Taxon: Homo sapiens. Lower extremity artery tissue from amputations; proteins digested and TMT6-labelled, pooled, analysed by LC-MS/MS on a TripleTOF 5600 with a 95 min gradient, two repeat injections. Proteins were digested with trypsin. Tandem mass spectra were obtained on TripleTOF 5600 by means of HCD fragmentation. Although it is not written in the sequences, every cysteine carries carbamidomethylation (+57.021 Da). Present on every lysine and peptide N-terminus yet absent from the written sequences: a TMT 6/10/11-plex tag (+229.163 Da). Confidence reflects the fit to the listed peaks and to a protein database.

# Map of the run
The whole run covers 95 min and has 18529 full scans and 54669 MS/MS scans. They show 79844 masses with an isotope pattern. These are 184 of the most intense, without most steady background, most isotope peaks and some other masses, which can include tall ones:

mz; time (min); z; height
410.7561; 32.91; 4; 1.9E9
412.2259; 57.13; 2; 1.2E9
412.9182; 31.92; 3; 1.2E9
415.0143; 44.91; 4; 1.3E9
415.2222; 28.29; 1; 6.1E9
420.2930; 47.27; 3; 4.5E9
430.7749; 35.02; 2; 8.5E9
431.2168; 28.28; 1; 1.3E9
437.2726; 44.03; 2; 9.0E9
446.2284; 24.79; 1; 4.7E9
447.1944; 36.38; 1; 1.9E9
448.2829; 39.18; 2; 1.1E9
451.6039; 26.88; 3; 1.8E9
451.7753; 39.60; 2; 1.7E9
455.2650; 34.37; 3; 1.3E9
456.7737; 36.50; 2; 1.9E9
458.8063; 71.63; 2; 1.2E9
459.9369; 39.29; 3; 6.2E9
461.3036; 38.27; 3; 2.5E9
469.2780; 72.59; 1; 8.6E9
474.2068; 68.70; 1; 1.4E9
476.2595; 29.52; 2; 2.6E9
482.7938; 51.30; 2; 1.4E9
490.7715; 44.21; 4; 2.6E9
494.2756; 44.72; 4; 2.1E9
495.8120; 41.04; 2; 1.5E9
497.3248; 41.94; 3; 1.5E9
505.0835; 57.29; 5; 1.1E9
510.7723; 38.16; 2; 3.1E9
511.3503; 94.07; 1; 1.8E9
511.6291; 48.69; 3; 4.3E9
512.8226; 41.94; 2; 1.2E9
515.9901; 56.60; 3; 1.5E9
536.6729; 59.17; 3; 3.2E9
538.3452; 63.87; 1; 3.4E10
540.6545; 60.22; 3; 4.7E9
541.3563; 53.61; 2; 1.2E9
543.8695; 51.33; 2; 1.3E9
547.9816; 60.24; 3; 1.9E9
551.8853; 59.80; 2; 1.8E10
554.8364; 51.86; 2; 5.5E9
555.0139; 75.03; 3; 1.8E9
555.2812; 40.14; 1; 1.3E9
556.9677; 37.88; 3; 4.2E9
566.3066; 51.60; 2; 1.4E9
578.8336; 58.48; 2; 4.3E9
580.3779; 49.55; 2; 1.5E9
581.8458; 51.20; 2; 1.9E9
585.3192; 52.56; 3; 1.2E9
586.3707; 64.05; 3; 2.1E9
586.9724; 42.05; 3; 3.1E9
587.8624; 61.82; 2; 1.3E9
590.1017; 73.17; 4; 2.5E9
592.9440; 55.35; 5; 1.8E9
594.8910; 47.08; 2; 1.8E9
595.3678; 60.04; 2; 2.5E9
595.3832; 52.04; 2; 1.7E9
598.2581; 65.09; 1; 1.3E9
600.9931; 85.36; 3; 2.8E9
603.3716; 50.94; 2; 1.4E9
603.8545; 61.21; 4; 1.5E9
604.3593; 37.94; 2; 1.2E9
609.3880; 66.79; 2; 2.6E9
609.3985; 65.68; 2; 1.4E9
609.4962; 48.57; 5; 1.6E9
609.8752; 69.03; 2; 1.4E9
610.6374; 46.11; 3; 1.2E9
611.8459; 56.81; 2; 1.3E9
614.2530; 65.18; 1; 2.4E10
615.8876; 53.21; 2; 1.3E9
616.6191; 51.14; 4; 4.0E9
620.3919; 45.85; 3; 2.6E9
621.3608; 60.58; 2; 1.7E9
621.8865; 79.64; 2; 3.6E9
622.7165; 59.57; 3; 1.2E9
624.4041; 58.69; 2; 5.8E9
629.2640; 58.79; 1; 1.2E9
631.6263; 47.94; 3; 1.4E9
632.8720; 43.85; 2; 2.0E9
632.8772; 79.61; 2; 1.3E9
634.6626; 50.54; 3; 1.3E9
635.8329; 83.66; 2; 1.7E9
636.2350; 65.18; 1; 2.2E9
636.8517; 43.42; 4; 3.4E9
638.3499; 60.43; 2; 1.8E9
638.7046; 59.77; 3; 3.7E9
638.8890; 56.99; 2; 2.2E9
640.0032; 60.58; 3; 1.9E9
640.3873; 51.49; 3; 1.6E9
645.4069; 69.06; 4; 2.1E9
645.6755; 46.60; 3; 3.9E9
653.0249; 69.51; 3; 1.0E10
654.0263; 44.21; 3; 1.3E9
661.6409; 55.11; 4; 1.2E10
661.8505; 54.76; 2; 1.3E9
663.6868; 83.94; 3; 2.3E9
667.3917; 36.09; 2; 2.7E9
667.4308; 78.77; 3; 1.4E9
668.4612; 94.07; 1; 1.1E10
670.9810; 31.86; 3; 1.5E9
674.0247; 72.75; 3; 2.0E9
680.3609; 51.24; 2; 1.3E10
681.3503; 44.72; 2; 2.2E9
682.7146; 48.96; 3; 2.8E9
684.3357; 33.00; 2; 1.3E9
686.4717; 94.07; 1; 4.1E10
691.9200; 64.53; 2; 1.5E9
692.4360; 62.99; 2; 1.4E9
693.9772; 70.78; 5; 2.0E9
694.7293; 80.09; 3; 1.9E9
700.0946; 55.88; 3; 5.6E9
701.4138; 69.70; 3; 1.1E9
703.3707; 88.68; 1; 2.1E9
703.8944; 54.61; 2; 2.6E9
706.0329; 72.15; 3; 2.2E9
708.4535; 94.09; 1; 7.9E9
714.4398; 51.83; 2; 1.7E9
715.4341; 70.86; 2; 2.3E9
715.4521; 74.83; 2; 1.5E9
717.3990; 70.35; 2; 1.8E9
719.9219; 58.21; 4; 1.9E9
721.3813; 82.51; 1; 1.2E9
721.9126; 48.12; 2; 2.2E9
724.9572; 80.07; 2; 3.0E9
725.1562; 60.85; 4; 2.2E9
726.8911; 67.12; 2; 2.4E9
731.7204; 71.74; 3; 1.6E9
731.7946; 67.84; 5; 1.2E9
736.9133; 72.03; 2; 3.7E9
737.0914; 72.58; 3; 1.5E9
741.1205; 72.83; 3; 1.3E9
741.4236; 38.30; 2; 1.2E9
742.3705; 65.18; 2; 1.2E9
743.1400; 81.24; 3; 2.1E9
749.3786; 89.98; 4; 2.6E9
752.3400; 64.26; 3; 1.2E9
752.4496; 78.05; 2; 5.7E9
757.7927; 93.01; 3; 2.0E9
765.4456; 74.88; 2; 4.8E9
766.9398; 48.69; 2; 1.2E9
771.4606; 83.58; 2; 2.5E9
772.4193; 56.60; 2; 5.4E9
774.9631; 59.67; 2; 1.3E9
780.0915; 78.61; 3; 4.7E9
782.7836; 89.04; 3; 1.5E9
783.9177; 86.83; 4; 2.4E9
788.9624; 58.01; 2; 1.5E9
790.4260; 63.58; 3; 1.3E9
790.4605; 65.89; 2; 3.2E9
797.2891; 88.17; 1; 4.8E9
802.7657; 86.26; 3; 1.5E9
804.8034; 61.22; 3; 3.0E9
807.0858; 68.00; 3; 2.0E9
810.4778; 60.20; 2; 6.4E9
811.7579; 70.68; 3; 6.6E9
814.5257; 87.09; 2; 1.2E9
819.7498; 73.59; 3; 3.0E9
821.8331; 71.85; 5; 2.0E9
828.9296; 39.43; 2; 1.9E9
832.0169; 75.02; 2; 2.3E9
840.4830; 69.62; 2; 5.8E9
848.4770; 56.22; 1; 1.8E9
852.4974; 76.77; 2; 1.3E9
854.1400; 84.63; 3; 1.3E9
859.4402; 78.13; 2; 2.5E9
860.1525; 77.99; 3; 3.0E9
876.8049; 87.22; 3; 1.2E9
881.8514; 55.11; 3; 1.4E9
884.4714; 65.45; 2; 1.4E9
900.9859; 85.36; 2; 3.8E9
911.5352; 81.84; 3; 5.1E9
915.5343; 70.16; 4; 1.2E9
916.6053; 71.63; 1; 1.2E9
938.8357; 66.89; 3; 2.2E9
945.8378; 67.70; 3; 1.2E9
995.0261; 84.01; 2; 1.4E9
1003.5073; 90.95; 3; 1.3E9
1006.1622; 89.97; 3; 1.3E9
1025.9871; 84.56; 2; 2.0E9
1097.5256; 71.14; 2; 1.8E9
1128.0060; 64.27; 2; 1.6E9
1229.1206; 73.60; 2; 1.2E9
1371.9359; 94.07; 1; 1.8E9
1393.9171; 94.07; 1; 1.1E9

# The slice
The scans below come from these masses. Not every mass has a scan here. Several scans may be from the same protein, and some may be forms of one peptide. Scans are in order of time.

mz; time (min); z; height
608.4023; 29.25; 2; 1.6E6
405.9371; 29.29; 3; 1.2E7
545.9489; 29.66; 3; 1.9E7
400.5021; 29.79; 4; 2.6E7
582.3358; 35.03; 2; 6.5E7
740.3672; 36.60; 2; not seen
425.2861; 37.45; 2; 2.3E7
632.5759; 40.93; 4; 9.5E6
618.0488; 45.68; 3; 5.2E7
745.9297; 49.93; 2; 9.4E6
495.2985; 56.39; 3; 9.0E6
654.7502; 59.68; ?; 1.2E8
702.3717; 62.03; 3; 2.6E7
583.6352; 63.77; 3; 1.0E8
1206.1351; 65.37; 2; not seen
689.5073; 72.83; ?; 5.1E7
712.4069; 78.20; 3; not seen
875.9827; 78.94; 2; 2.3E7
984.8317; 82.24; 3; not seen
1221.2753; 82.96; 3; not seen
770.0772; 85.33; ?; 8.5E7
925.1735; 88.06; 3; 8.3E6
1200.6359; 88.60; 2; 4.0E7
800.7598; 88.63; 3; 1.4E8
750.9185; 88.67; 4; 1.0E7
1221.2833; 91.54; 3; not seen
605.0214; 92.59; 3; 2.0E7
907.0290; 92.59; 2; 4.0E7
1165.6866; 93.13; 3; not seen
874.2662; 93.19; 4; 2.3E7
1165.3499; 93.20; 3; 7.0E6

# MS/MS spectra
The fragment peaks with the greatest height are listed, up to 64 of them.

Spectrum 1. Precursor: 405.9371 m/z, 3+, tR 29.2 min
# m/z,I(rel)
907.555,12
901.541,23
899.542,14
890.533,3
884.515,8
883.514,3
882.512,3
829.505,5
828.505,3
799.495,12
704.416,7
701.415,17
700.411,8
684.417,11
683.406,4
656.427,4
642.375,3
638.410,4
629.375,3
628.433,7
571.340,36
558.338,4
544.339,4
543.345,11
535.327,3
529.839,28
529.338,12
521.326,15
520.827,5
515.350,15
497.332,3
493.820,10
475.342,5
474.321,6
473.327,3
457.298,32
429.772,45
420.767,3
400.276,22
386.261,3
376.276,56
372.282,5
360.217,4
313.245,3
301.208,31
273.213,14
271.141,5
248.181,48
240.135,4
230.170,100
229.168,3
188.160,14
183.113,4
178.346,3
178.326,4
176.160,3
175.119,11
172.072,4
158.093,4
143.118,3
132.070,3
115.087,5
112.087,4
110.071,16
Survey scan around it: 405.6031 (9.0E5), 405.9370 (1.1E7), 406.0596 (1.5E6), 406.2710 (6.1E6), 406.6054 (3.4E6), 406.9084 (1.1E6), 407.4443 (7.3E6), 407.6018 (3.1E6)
Top candidate: AVGNLRK
Posterior probability: 0.99
Could also be: nothing close
Protein: Serotransferrin (TF, P02787)
Fragment annotation: 112.087 is immonium R-NH3, 230.170 is tag ion, 271.141 is internal VGN, 273.213 is a1, 301.208 is b1, 372.282 is a2, 376.276 is y1, 400.276 is b2, 420.767 is b6(2+), 457.298 is b3, 515.350 is y2-NH3, 543.345 is a4, 571.340 is b4, 628.433 is y3-NH3, 799.495 is y5-NH3

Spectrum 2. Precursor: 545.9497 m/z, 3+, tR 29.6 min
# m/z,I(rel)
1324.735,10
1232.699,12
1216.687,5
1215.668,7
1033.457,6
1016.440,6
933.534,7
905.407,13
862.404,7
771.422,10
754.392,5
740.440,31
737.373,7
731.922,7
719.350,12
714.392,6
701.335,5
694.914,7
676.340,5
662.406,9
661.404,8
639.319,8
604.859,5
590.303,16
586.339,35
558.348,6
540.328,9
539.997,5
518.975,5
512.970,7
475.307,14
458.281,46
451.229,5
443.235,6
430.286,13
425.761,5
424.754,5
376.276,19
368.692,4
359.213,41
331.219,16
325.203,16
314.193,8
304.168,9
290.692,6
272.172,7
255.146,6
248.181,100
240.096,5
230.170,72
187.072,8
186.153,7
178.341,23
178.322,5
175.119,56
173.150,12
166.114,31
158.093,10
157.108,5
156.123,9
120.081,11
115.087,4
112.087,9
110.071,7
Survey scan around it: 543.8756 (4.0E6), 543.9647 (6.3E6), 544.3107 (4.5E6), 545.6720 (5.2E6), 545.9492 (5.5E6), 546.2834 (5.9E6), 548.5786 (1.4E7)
Top candidate: EVQQGEEFERR
Posterior probability: 0.99
Could also be: nothing close
Protein: Adenylate kinase isoenzyme 1 (AK1, P00568)
Fragment annotation: 112.087 is immonium R-NH3, 120.081 is immonium F, 157.108 is y1-H2O, 158.093 is y1-NH3, 166.114 is y2(2+), 175.119 is y1, 187.072 is internal GE, 230.170 is tag ion, 304.168 is y4(2+), 314.193 is y2-NH3, 331.219 is y2, 359.213 is b1, 368.692 is y5(2+), 430.286 is a2, 443.235 is y3-NH3, 458.281 is b2, 558.348 is a3, 586.339 is b3, 590.303 is y4-NH3, 639.319 is y10(2+), 714.392 is b4, 719.350 is y5-NH3, 754.392 is b5-NH3, 771.422 is b5, 905.407 is y7-NH3, 1033.457 is y8-NH3

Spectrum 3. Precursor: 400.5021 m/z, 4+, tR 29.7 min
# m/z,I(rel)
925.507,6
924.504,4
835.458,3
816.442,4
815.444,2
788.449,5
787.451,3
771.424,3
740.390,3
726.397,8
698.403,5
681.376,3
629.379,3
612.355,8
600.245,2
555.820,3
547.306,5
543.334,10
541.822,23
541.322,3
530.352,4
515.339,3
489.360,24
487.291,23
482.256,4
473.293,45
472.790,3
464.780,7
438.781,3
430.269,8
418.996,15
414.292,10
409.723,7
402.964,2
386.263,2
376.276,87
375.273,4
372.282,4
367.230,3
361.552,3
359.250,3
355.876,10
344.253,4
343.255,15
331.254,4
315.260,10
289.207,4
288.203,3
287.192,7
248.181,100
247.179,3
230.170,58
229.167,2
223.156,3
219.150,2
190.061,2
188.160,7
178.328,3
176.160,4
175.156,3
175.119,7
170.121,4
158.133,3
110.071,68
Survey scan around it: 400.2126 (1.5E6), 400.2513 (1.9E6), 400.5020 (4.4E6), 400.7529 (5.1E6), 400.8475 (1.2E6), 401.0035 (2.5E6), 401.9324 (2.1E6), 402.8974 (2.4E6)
Top candidate: SKPSDHIK
Posterior probability: 0.30
Could also be: SKPSDHLK [0.30]
Protein: Transcription factor SOX-14 (SOX14, O95416) (or a close relative), if the peptide is right
Fragment annotation for the first candidate: 110.071 is immonium H, 230.170 is tag ion, 289.207 is a1, 359.250 is y1-NH3, 376.276 is y1, 386.263 is b3(2+), 487.291 is b5(2+), 489.360 is y2, 547.306 is b6-NH3(2+), 555.820 is b6(2+)

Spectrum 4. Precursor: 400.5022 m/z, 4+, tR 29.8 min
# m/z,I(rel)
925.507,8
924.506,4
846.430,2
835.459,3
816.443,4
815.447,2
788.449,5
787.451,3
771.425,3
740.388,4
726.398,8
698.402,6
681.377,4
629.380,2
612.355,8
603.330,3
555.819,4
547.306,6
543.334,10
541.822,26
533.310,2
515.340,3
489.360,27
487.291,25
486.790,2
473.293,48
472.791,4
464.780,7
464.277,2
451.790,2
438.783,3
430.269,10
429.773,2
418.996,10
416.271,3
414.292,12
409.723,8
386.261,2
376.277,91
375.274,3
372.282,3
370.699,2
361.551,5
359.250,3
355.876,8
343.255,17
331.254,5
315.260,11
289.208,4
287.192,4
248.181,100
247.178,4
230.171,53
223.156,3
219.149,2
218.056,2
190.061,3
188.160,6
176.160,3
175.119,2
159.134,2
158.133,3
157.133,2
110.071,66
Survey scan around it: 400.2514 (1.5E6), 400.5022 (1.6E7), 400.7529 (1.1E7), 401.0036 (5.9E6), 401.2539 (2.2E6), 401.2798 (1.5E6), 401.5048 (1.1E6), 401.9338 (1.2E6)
Top candidate: SKPSDHIK
Posterior probability: 0.35
Could also be: SKPSDHLK [0.35]
Protein: Transcription factor SOX-14 (SOX14, O95416) (or a close relative), if the peptide is right
Fragment annotation for the first candidate: 110.071 is immonium H, 230.171 is tag ion, 289.208 is a1, 359.250 is y1-NH3, 376.277 is y1, 386.261 is b3(2+), 429.773 is b4(2+), 487.291 is b5(2+), 489.360 is y2, 547.306 is b6-NH3(2+), 555.819 is b6(2+), 612.355 is b7(2+)

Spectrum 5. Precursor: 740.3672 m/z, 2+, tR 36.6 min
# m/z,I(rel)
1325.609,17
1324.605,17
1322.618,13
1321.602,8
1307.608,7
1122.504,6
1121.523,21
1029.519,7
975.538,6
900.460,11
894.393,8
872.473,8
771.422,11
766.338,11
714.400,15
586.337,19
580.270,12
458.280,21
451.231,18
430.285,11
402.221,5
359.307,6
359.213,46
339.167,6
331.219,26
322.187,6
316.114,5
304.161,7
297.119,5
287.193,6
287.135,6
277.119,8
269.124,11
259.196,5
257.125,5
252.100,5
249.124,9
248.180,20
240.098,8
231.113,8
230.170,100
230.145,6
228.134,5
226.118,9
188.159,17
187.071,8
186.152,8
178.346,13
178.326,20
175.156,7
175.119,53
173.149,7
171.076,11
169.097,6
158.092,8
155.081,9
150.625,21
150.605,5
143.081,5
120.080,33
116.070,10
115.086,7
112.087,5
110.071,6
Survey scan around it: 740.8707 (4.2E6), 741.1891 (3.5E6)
Against scan 2, this peptide measures about 156.11 Da lighter. Shared peaks include that scan's b1, b2, b3, b4, b5 and y1.
Top candidate: EVQQGEEFER
Posterior probability: 0.99
Could also be: nothing close
Protein: Adenylate kinase isoenzyme 1 (AK1, P00568)
Fragment annotation: 112.087 is immonium R-NH3, 120.080 is immonium F, 158.092 is y1-NH3, 175.119 is y1, 187.071 is internal GE, 228.134 is internal VQ, 230.170 is tag ion, 249.124 is internal EF-CO, 257.125 is internal QQ, 277.119 is internal EF, 287.135 is y2-NH3, 304.161 is y2, 316.114 is internal GEE, 331.219 is a1, 359.213 is b1, 430.285 is a2, 451.231 is y3, 458.280 is b2, 580.270 is y4, 586.337 is b3, 714.400 is b4, 766.338 is y6, 771.422 is b5, 872.473 is a6, 894.393 is y7, 900.460 is b6, 1029.519 is b7, 1121.523 is y9

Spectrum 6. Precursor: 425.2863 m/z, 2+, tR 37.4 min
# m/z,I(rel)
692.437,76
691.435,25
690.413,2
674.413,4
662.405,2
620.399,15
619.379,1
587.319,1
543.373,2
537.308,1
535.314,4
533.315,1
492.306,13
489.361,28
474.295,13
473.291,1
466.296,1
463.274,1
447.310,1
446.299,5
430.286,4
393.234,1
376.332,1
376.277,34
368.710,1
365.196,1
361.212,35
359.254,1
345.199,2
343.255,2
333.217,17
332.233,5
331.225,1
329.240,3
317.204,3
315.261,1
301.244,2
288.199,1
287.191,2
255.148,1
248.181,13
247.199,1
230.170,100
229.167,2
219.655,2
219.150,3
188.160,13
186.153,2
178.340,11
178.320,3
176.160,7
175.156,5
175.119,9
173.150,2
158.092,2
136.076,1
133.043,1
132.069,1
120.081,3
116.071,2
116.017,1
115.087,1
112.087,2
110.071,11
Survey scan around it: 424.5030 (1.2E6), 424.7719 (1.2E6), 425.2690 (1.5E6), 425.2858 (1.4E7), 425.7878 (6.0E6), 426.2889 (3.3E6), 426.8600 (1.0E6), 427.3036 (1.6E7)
Top candidate: none found

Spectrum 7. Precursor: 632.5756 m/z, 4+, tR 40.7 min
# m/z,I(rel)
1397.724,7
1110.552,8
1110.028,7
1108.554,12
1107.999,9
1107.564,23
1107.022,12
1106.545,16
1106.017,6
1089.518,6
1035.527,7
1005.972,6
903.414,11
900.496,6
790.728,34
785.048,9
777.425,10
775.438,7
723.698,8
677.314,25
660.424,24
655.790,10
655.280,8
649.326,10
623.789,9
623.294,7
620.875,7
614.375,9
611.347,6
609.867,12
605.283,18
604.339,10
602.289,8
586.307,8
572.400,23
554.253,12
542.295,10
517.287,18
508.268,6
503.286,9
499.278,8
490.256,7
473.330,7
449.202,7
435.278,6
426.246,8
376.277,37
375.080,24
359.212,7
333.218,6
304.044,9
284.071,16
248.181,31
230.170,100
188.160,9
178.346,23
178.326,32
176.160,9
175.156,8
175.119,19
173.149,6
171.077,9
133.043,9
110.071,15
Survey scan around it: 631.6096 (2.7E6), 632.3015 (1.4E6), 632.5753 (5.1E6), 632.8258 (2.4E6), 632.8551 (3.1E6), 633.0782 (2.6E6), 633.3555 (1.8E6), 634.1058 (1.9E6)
Top candidate: EGTCPEAPTDECKPVK, carrying a sodium ion in place of a proton (+21.982 Da) at an undetermined site
Posterior probability: 0.90
Could also be: nothing close
Protein: Serotransferrin (TF, P02787)
Fragment annotation: 133.043 is immonium C(cam), 230.170 is tag ion, 359.212 is b1, 376.277 is y1, 499.278 is b3-H2O, 517.287 is b3, 542.295 is y10(3+), 572.400 is y3, 609.867 is y6(2+), 677.314 is b4, 723.698 is y15(3+), 777.425 is y9(2+), 903.414 is b6

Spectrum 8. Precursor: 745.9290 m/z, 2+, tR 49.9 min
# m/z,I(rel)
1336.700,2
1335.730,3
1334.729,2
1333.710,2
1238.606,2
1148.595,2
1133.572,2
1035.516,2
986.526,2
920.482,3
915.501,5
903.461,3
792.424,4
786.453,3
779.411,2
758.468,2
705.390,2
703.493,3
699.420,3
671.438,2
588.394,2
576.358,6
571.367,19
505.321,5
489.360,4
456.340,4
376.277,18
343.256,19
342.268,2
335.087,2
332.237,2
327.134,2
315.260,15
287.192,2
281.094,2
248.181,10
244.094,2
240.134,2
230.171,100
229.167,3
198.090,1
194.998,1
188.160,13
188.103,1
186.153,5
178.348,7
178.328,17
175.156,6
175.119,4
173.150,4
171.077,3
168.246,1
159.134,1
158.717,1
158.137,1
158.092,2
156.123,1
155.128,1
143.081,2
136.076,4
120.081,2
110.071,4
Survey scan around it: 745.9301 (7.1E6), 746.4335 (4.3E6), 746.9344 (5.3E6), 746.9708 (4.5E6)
Top candidate: ILDQSEAEK
Posterior probability: 0.99
Could also be: nothing close
Protein: Major vault protein (MVP, Q14764)
Fragment annotation: 230.171 is tag ion, 315.260 is a1, 343.256 is b1, 376.277 is y1, 456.340 is b2, 505.321 is y2, 571.367 is b3, 576.358 is y3, 699.420 is b4, 705.390 is y4, 786.453 is b5, 792.424 is y5, 903.461 is y6-NH3, 915.501 is b6, 920.482 is y6, 986.526 is b7, 1035.516 is y7, 1148.595 is y8

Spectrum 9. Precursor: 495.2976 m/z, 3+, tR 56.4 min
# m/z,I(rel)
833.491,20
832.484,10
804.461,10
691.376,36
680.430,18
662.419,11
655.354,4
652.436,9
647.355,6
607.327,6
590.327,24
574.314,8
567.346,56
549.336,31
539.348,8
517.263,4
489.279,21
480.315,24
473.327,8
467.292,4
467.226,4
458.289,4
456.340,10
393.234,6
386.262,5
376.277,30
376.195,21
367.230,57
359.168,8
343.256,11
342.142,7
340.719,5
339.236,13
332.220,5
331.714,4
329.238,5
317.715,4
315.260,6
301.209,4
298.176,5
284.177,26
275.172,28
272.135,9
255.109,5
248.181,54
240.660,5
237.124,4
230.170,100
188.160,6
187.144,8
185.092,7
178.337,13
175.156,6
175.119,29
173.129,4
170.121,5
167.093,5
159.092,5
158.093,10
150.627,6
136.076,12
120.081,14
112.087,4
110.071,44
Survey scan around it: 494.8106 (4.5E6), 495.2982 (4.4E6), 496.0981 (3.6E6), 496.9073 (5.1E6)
Top candidate: HLSLLTTLSNR
Posterior probability: 0.99
Could also be: nothing close
Protein: Vitamin D-binding protein (GC, P02774)
Fragment annotation: 110.071 is immonium H, 112.087 is immonium R-NH3, 158.093 is y1-NH3, 175.119 is y1, 230.170 is tag ion, 240.660 is b2(2+), 272.135 is y2-NH3, 275.172 is b3-H2O(2+), 284.177 is b3(2+), 331.714 is b4-H2O(2+), 339.236 is a1, 340.719 is b4(2+), 359.168 is y3-NH3, 367.230 is b1, 376.195 is y3, 480.315 is b2, 489.279 is y4, 539.348 is a3, 549.336 is b3-H2O, 567.346 is b3, 590.327 is y5, 652.436 is a4, 662.419 is b4-H2O, 680.430 is b4, 691.376 is y6, 804.461 is y7

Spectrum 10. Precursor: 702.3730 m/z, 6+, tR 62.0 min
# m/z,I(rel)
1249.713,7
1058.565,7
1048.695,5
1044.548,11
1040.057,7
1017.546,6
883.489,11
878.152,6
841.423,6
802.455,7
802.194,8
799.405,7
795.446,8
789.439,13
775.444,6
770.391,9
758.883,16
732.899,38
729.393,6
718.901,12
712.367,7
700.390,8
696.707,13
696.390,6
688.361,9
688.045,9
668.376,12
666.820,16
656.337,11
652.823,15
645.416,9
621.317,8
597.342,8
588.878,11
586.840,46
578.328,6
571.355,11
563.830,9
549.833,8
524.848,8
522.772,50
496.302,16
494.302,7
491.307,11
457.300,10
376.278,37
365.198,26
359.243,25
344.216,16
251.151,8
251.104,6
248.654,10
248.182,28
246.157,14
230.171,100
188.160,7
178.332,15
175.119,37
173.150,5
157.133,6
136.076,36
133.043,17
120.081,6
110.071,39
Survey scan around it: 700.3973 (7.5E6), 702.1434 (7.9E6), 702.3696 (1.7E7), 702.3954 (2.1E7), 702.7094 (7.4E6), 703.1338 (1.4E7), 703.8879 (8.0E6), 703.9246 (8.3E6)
Top candidate: NLNEKDYELLCLDGTRKPVEEYANCHLAR with an M+1 precursor
Posterior probability: 0.99
Could also be: nothing close
Protein: Serotransferrin (TF, P02787)
Fragment annotation: 110.071 is immonium H, 133.043 is immonium C(cam), 136.076 is immonium Y, 175.119 is y1, 230.171 is tag ion, 246.157 is y2, 248.654 is y4(2+), 344.216 is b1, 359.243 is y3, 457.300 is b2, 496.302 is y4, 571.355 is b3, 578.328 is b6-NH3(2+), 586.840 is b6(2+), 656.337 is y5, 668.376 is b7(2+), 700.390 is b4, 732.899 is b8(2+), 770.391 is y6, 789.439 is b9(2+), 841.423 is y7, 1040.057 is b13(2+)

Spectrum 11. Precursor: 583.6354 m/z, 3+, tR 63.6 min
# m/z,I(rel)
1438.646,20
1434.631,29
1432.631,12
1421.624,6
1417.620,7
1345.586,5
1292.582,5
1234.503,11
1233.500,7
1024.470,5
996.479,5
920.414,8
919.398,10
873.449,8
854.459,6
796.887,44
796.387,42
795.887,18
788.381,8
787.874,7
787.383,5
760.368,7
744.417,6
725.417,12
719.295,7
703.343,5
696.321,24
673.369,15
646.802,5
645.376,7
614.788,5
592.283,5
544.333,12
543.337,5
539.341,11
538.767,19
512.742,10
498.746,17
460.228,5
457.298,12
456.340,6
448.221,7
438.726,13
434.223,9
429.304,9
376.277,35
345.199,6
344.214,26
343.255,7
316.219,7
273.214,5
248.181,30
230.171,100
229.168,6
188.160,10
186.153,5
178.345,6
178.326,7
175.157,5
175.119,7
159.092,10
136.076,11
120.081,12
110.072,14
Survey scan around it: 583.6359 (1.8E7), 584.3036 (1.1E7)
Top candidate: NISSGSTTSADLPNR
Posterior probability: 0.85
Could also be: nothing close
Protein: Spindle and centriole-associated protein 1 (SPICE1, Q8N0Z3)
Fragment annotation: 175.119 is y1, 230.171 is tag ion, 316.219 is a1, 344.214 is b1, 429.304 is a2, 457.298 is b2, 544.333 is b3, 646.802 is y13(2+), 703.343 is y14(2+), 873.449 is y8, 1292.582 is y13

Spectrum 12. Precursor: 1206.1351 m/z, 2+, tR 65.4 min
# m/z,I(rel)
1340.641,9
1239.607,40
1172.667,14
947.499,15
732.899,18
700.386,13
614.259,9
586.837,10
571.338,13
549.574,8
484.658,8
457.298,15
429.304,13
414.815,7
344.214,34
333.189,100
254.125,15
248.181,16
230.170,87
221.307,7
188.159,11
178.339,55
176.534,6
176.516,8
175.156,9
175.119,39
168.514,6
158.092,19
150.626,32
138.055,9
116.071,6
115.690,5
Top candidate: NLNEKDYELLCLDGTR
Posterior probability: 0.99
Could also be: nothing close
Protein: Serotransferrin (TF, P02787)
Fragment annotation: 158.092 is y1-NH3, 175.119 is y1, 230.170 is tag ion, 333.189 is y3, 344.214 is b1, 429.304 is a2, 457.298 is b2, 571.338 is b3, 700.386 is b4, 732.899 is b8(2+), 947.499 is y8, 1172.667 is b6, 1239.607 is y10

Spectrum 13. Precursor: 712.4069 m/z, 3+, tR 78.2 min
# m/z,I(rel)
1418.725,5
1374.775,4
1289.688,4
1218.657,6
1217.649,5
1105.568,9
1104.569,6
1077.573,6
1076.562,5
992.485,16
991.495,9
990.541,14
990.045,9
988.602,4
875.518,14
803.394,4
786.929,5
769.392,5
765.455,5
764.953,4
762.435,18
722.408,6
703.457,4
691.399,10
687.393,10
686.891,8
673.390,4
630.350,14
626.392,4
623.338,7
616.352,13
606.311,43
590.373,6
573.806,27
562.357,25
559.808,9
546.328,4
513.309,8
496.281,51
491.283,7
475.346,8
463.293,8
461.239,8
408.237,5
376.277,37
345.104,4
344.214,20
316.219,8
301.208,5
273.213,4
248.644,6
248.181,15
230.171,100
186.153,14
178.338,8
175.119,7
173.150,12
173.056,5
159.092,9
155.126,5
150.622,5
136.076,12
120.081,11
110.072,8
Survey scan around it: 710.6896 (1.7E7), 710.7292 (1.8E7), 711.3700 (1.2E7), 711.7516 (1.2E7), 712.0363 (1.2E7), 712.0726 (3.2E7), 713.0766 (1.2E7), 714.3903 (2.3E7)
Top candidate: unassigned

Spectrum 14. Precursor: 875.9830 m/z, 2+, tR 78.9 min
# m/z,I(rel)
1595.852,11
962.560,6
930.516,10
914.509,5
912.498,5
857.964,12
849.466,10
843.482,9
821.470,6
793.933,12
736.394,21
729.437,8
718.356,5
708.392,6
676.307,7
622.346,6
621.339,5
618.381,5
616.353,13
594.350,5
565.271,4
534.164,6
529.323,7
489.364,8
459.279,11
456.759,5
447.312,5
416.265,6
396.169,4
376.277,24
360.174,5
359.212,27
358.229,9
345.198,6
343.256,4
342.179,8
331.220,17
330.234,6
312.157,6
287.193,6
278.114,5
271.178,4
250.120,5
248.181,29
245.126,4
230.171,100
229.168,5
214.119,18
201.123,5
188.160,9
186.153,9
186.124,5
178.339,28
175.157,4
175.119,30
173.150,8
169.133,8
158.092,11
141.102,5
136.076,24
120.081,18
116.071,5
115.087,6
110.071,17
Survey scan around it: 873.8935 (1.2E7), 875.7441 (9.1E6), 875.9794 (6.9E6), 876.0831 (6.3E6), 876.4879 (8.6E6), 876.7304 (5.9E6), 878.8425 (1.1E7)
Top candidate: ELGSLNSYLEQLR
Posterior probability: 0.99
Could also be: nothing close
Protein: Tripartite motif-containing protein 72 (TRIM72, Q6ZMU5)
Fragment annotation: 136.076 is immonium Y, 158.092 is y1-NH3, 175.119 is y1, 230.171 is tag ion, 271.178 is y2-NH3, 331.220 is a1, 359.212 is b1, 416.265 is y3, 529.323 is b3, 616.353 is b4, 729.437 is b5, 843.482 is b6, 912.498 is b7-H2O, 930.516 is b7

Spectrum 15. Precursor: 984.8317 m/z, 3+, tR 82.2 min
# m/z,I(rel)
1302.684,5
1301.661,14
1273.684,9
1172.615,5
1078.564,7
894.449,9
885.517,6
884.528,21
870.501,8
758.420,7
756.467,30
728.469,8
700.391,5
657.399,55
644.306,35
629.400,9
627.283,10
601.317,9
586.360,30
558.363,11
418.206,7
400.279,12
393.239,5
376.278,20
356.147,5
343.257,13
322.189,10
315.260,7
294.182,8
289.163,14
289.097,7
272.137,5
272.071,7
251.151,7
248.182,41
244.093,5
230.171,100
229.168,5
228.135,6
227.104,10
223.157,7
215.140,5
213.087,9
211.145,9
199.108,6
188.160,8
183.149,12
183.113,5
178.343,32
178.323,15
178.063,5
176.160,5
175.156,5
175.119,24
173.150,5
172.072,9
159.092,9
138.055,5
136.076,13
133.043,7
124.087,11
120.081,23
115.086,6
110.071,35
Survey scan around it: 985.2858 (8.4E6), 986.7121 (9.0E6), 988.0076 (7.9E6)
Top candidate: LGWAVQCQEPLTMMALHIPEENR
Posterior probability: 0.99
Could also be: nothing close
Protein: Ryanodine receptor 1 (RYR1, P21817)
Fragment annotation: 110.071 is immonium H, 133.043 is immonium C(cam), 159.092 is immonium W, 175.119 is y1, 183.149 is internal PL-CO, 199.108 is internal EP-CO, 211.145 is internal PL, 215.140 is internal LT, 223.157 is internal LH-CO, 227.104 is internal EP, 228.135 is internal VQ, 230.171 is tag ion, 244.093 is internal EN, 251.151 is internal LH, 272.137 is y2-NH3, 289.097 is internal QC, 289.163 is y2, 315.260 is a1, 322.189 is internal ALH, 343.257 is b1, 356.147 is internal PEE, 400.279 is b2, 418.206 is y3, 558.363 is a3, 586.360 is b3, 627.283 is y5-NH3, 629.400 is a4, 644.306 is y5, 657.399 is b4, 728.469 is a5, 756.467 is b5, 884.528 is b6, 894.449 is y7, 1078.564 is y9, 1172.615 is b8, 1301.661 is b9

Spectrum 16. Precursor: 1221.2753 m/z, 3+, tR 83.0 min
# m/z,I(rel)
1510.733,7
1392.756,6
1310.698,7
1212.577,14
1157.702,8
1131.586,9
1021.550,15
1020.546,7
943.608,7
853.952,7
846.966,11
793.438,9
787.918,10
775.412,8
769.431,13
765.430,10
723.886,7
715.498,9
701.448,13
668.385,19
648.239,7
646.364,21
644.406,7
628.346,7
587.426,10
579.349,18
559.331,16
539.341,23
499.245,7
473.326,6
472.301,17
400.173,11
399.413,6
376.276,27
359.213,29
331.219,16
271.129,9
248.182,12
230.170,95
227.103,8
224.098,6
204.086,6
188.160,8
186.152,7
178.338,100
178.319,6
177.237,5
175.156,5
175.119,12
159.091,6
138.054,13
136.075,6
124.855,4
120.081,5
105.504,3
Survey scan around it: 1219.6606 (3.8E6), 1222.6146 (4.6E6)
Top candidate: ELSSFIDKGQELCADYSENTFTEYK
Posterior probability: 0.99
Could also be: nothing close
Protein: Vitamin D-binding protein (GC, P02774)
Fragment annotation: 120.081 is immonium F, 136.075 is immonium Y, 230.170 is tag ion, 331.219 is a1, 359.213 is b1, 376.276 is y1, 472.301 is b2, 539.341 is y2, 559.331 is b3, 628.346 is b4-H2O, 646.364 is b4, 668.385 is y3, 769.431 is y4, 775.412 is b5-H2O, 793.438 is b5, 846.966 is b11(2+), 1021.550 is b7, 1131.586 is y7, 1510.733 is y10

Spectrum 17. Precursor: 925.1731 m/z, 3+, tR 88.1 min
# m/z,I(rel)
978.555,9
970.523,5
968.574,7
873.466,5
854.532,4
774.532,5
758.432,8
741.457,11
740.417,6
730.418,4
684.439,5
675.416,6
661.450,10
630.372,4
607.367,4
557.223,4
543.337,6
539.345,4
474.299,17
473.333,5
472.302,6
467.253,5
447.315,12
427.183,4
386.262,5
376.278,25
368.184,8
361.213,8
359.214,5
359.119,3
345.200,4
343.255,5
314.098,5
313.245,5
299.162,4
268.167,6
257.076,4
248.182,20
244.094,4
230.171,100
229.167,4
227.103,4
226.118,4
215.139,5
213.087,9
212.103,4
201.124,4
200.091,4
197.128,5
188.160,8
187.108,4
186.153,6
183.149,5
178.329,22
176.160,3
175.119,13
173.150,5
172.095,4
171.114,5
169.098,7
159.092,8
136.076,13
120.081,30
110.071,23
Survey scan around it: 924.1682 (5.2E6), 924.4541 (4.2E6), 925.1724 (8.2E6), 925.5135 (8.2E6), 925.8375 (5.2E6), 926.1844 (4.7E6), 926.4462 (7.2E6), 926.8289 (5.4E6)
Top candidate: MLPIGLNMCAPTDQDLITLAK
Posterior probability: 0.99
Could also be: nothing close
Protein: Ryanodine receptor 1 (RYR1, P21817)
Fragment annotation: 230.171 is tag ion, 361.213 is b1, 376.278 is y1, 447.315 is y2, 474.299 is b2, 661.450 is y4, 684.439 is b4, 741.457 is b5, 774.532 is y5

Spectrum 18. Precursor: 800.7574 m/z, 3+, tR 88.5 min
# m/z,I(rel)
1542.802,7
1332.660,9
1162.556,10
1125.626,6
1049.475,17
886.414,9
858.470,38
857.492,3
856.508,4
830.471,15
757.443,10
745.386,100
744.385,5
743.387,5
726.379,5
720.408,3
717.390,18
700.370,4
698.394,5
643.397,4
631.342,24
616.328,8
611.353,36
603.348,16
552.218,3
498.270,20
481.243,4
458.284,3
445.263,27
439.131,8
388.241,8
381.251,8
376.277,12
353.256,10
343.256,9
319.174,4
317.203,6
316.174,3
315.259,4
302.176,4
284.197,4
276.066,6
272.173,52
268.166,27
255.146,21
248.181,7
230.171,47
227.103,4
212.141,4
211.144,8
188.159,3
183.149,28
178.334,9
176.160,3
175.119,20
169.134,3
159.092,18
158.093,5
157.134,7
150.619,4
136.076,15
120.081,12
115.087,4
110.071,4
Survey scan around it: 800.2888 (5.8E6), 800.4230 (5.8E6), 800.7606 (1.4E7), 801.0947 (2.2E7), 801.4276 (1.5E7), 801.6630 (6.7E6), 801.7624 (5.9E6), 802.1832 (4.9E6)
Top candidate: SAGWNIPIGLLYCDLPEPR
Posterior probability: 0.99
Could also be: nothing close
Protein: Serotransferrin (TF, P02787)
Fragment annotation: 136.076 is immonium Y, 158.093 is y1-NH3, 159.092 is immonium W, 175.119 is y1, 183.149 is internal IP-CO, 211.144 is internal IP, 227.103 is internal PE, 230.171 is tag ion, 255.146 is y2-NH3, 268.166 is internal PIG, 272.173 is y2, 276.066 is internal CD, 284.197 is internal IGL, 317.203 is b1, 381.251 is internal IPIG, 388.241 is b2, 439.131 is internal YCD, 445.263 is b3, 481.243 is y4-NH3, 498.270 is y4, 552.218 is internal LYCD, 603.348 is a4, 611.353 is y5, 631.342 is b4, 717.390 is a5, 726.379 is y6, 745.386 is b5, 830.471 is a6, 858.470 is b6, 886.414 is y7, 1049.475 is y8, 1125.626 is b9, 1162.556 is y9, 1332.660 is y11, 1542.802 is y13

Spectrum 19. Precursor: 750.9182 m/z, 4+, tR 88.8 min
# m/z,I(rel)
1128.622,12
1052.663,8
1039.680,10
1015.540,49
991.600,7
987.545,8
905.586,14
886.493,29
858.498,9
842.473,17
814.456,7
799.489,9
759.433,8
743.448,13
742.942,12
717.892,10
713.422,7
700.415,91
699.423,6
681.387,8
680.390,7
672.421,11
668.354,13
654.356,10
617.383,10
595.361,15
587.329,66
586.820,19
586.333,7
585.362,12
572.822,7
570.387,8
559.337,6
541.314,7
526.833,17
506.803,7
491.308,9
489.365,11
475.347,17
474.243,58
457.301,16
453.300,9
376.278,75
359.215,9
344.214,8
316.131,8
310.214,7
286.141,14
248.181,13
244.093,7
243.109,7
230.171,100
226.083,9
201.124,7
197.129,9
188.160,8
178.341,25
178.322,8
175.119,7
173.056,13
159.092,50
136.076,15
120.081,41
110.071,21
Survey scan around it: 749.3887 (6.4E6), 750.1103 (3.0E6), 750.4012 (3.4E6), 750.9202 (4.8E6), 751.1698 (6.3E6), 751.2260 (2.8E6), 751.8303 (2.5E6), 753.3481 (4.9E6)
Top candidate: EDLIWELLNQAQEHFGKDK
Posterior probability: 0.99
Could also be: nothing close
Protein: Serotransferrin (TF, P02787)
Fragment annotation: 110.071 is immonium H, 120.081 is immonium F, 159.092 is immonium W, 230.171 is tag ion, 243.109 is internal NQ, 316.131 is internal WE, 359.215 is b1, 376.278 is y1, 453.300 is y4(2+), 474.243 is b2, 491.308 is y2, 526.833 is y5(2+), 559.337 is a3, 587.329 is b3, 595.361 is y6(2+), 672.421 is a4, 699.423 is internal HFGK, 700.415 is b4, 759.433 is y9(2+), 814.456 is y10-H2O(2+), 858.498 is a5, 886.493 is b5, 905.586 is y4, 987.545 is a6, 1015.540 is b6, 1052.663 is y5, 1128.622 is b7

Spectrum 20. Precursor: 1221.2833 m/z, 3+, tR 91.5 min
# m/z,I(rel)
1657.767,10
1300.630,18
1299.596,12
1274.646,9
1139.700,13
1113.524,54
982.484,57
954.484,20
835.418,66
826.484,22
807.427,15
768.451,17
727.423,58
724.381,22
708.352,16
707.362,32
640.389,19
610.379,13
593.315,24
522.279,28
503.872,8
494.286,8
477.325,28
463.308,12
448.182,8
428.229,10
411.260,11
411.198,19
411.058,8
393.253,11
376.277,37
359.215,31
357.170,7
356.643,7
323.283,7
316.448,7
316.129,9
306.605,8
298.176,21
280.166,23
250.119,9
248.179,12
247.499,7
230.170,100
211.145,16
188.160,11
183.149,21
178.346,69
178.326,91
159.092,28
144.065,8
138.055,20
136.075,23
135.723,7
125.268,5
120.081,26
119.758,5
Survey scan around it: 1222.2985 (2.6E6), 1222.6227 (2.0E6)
Top candidate: EYANQFMWEYSTNYGQAPLSLLVSYTK
Posterior probability: 0.99
Could also be: nothing close
Protein: Vitamin D-binding protein (GC, P02774)
Fragment annotation: 120.081 is immonium F, 136.075 is immonium Y, 159.092 is immonium W, 183.149 is internal PL-CO, 211.145 is internal PL, 230.170 is tag ion, 280.166 is internal PLS-H2O, 298.176 is internal PLS, 316.129 is internal WE, 359.215 is b1, 376.277 is y1, 411.260 is internal PLSL, 477.325 is y2, 494.286 is a2, 522.279 is b2, 593.315 is b3, 640.389 is y3, 707.362 is b4, 727.423 is y4, 807.427 is a5, 826.484 is y5, 835.418 is b5, 982.484 is b6, 1113.524 is b7, 1139.700 is y8, 1299.596 is b8

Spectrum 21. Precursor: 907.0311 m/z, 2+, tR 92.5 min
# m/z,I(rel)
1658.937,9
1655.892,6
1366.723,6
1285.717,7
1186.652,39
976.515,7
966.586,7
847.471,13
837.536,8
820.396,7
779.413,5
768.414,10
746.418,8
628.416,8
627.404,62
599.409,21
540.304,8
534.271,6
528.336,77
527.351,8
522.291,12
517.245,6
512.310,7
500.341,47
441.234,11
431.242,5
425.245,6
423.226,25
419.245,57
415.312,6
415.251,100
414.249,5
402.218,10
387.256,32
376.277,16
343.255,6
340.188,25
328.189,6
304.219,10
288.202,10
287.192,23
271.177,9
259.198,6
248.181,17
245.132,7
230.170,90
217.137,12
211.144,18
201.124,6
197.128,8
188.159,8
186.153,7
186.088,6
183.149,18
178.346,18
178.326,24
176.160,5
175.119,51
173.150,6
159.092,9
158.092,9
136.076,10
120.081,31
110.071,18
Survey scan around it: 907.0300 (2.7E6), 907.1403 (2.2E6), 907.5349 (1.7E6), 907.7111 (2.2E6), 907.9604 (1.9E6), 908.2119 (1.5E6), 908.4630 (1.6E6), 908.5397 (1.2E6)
Top candidate: GQLVPLETVLDMLR
Posterior probability: 0.99
Could also be: nothing close
Protein: Adenylate kinase isoenzyme 1 (AK1, P00568)
Fragment annotation: 158.092 is y1-NH3, 175.119 is y1, 183.149 is internal PL-CO, 197.128 is internal VP, 201.124 is internal TV, 211.144 is internal PL, 217.137 is internal ML-CO, 230.170 is tag ion, 245.132 is internal ML, 259.198 is a1, 271.177 is y2-NH3, 287.192 is b1, 288.202 is y2, 328.189 is internal VLD, 340.188 is internal PLE, 387.256 is a2, 402.218 is y3-NH3, 415.251 is b2, 419.245 is y3, 441.234 is internal PLET, 500.341 is a3, 517.245 is y4-NH3, 528.336 is b3, 534.271 is y4, 540.304 is internal PLETV, 599.409 is a4, 627.404 is b4, 746.418 is y6, 837.536 is b6, 847.471 is y7, 966.586 is b7, 976.515 is y8, 1186.652 is y10, 1285.717 is y11

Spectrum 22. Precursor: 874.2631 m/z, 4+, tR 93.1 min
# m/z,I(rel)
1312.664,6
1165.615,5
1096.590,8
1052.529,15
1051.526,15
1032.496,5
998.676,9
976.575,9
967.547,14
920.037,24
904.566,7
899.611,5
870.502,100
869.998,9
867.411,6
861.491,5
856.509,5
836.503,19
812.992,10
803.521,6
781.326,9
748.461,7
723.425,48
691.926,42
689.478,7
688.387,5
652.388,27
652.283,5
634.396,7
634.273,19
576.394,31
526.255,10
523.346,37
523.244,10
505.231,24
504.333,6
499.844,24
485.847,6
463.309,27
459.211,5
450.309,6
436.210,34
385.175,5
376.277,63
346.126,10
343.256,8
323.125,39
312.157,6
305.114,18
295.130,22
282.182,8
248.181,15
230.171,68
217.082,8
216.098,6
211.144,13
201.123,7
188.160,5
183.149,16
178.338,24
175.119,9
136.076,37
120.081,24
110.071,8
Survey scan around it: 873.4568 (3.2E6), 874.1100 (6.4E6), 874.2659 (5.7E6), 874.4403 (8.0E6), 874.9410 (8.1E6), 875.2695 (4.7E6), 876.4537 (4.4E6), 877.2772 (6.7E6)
Top candidate: LAQKVPTADLEDVLPLAEDITNILSK
Posterior probability: 0.99
Could also be: nothing close
Protein: Vitamin D-binding protein (GC, P02774)
Fragment annotation: 183.149 is internal LP-CO, 201.123 is internal LS, 211.144 is internal LP, 216.098 is internal TN, 230.171 is tag ion, 282.182 is internal PLA, 343.256 is b1, 376.277 is y1, 385.175 is internal PTAD, 450.309 is b4(2+), 459.211 is internal EDIT, 463.309 is y2, 499.844 is b5(2+), 526.255 is internal PLAED, 576.394 is y3, 689.478 is y4, 691.926 is b9(2+), 723.425 is y11(2+), 748.461 is b10(2+), 803.521 is y5, 812.992 is b11(2+), 861.491 is b12-H2O(2+), 870.502 is b12(2+), 899.611 is b4, 904.566 is y6, 920.037 is b13(2+), 976.575 is b14(2+), 998.676 is b5

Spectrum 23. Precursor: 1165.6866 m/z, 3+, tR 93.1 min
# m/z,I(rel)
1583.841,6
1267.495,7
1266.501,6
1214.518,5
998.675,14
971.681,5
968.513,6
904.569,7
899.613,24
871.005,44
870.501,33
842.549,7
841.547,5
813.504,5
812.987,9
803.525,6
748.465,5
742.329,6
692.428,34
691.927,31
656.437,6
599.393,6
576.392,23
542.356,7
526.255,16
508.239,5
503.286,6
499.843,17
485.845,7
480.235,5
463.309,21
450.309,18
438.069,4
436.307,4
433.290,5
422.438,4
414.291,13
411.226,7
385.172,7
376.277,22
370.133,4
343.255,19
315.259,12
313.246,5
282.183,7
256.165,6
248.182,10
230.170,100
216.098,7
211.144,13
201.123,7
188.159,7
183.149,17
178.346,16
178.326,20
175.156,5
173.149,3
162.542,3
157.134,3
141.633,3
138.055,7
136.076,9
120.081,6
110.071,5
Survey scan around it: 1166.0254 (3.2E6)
Top candidate: LAQKVPTADLEDVLPLAEDITNILSK with an M+1 precursor
Posterior probability: 0.99
Could also be: nothing close
Protein: Vitamin D-binding protein (GC, P02774)
Fragment annotation: 230.170 is tag ion, 282.183 is internal PLA, 315.259 is a1, 343.255 is b1, 376.277 is y1, 385.172 is internal PTAD, 411.226 is internal PLAE, 414.291 is b2, 450.309 is b4(2+), 463.309 is y2, 499.843 is b5(2+), 526.255 is internal PLAED, 542.356 is b3, 576.392 is y3, 691.927 is b9(2+), 692.428 is b9(2+)+i, 748.465 is b10(2+), 803.525 is y5, 812.987 is b11(2+), 870.501 is b12(2+), 871.005 is b12(2+)+i, 899.613 is b4, 904.569 is y6, 998.675 is b5

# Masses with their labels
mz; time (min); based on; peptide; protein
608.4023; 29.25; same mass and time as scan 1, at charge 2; AVGNLRK; TF
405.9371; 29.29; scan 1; AVGNLRK; TF
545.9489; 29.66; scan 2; EVQQGEEFERR; AK1
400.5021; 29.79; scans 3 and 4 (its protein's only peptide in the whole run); SKPSDHIK (only a guess); SOX14 (or a close relative), if the peptide is right (rests on one peptide)
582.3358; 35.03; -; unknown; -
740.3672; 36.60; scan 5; EVQQGEEFER; AK1
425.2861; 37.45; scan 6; unknown; -
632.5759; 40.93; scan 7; EGTCPEAPTDECKPVK, carrying a sodium ion in place of a proton (+21.982 Da) at an undetermined site; TF
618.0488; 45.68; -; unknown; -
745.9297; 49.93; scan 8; ILDQSEAEK; MVP
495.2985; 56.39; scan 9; HLSLLTTLSNR; GC
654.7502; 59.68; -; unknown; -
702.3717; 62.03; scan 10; NLNEKDYELLCLDGTRKPVEEYANCHLAR with an M+1 precursor; TF
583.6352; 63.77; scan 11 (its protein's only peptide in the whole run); NISSGSTTSADLPNR; SPICE1 (rests on one peptide)
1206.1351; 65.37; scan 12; NLNEKDYELLCLDGTR; TF
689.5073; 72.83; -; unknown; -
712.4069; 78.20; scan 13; unknown; -
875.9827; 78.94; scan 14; ELGSLNSYLEQLR; TRIM72
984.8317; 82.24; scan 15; LGWAVQCQEPLTMMALHIPEENR; RYR1
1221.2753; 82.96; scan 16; ELSSFIDKGQELCADYSENTFTEYK; GC
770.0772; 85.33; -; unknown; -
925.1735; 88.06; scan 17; MLPIGLNMCAPTDQDLITLAK; RYR1
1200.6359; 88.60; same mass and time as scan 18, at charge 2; SAGWNIPIGLLYCDLPEPR; TF
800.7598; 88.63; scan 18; SAGWNIPIGLLYCDLPEPR; TF
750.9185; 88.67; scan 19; EDLIWELLNQAQEHFGKDK; TF
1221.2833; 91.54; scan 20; EYANQFMWEYSTNYGQAPLSLLVSYTK; GC
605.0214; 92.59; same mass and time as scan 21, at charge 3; GQLVPLETVLDMLR; AK1
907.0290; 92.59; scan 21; GQLVPLETVLDMLR; AK1
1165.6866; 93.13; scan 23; LAQKVPTADLEDVLPLAEDITNILSK with an M+1 precursor; GC
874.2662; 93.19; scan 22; LAQKVPTADLEDVLPLAEDITNILSK; GC
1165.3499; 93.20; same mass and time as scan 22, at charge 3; LAQKVPTADLEDVLPLAEDITNILSK; GC

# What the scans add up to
- Scans 1, 7, 10, 12, 18 and 19: 6 peptides of Serotransferrin (TF, P02787). These scans cover residues 144-162, 279-297, 347-362, 572-600 and 677-683 of its 698 residues.
- Scans 2, 5 and 21: 3 peptides of Adenylate kinase isoenzyme 1 (AK1, P00568). These scans cover residues 64-77 and 98-108 of its 194 residues.
- Scans 9, 16, 20, 22 and 23: 4 peptides of Vitamin D-binding protein (GC, P02774). These scans cover residues 154-180, 208-218, 239-264 and 395-419 of its 474 residues.
- Scans 15 and 17: 2 peptides of Ryanodine receptor 1 (RYR1, P21817). These scans cover residues 1623-1645 and 3517-3537 of its 5038 residues.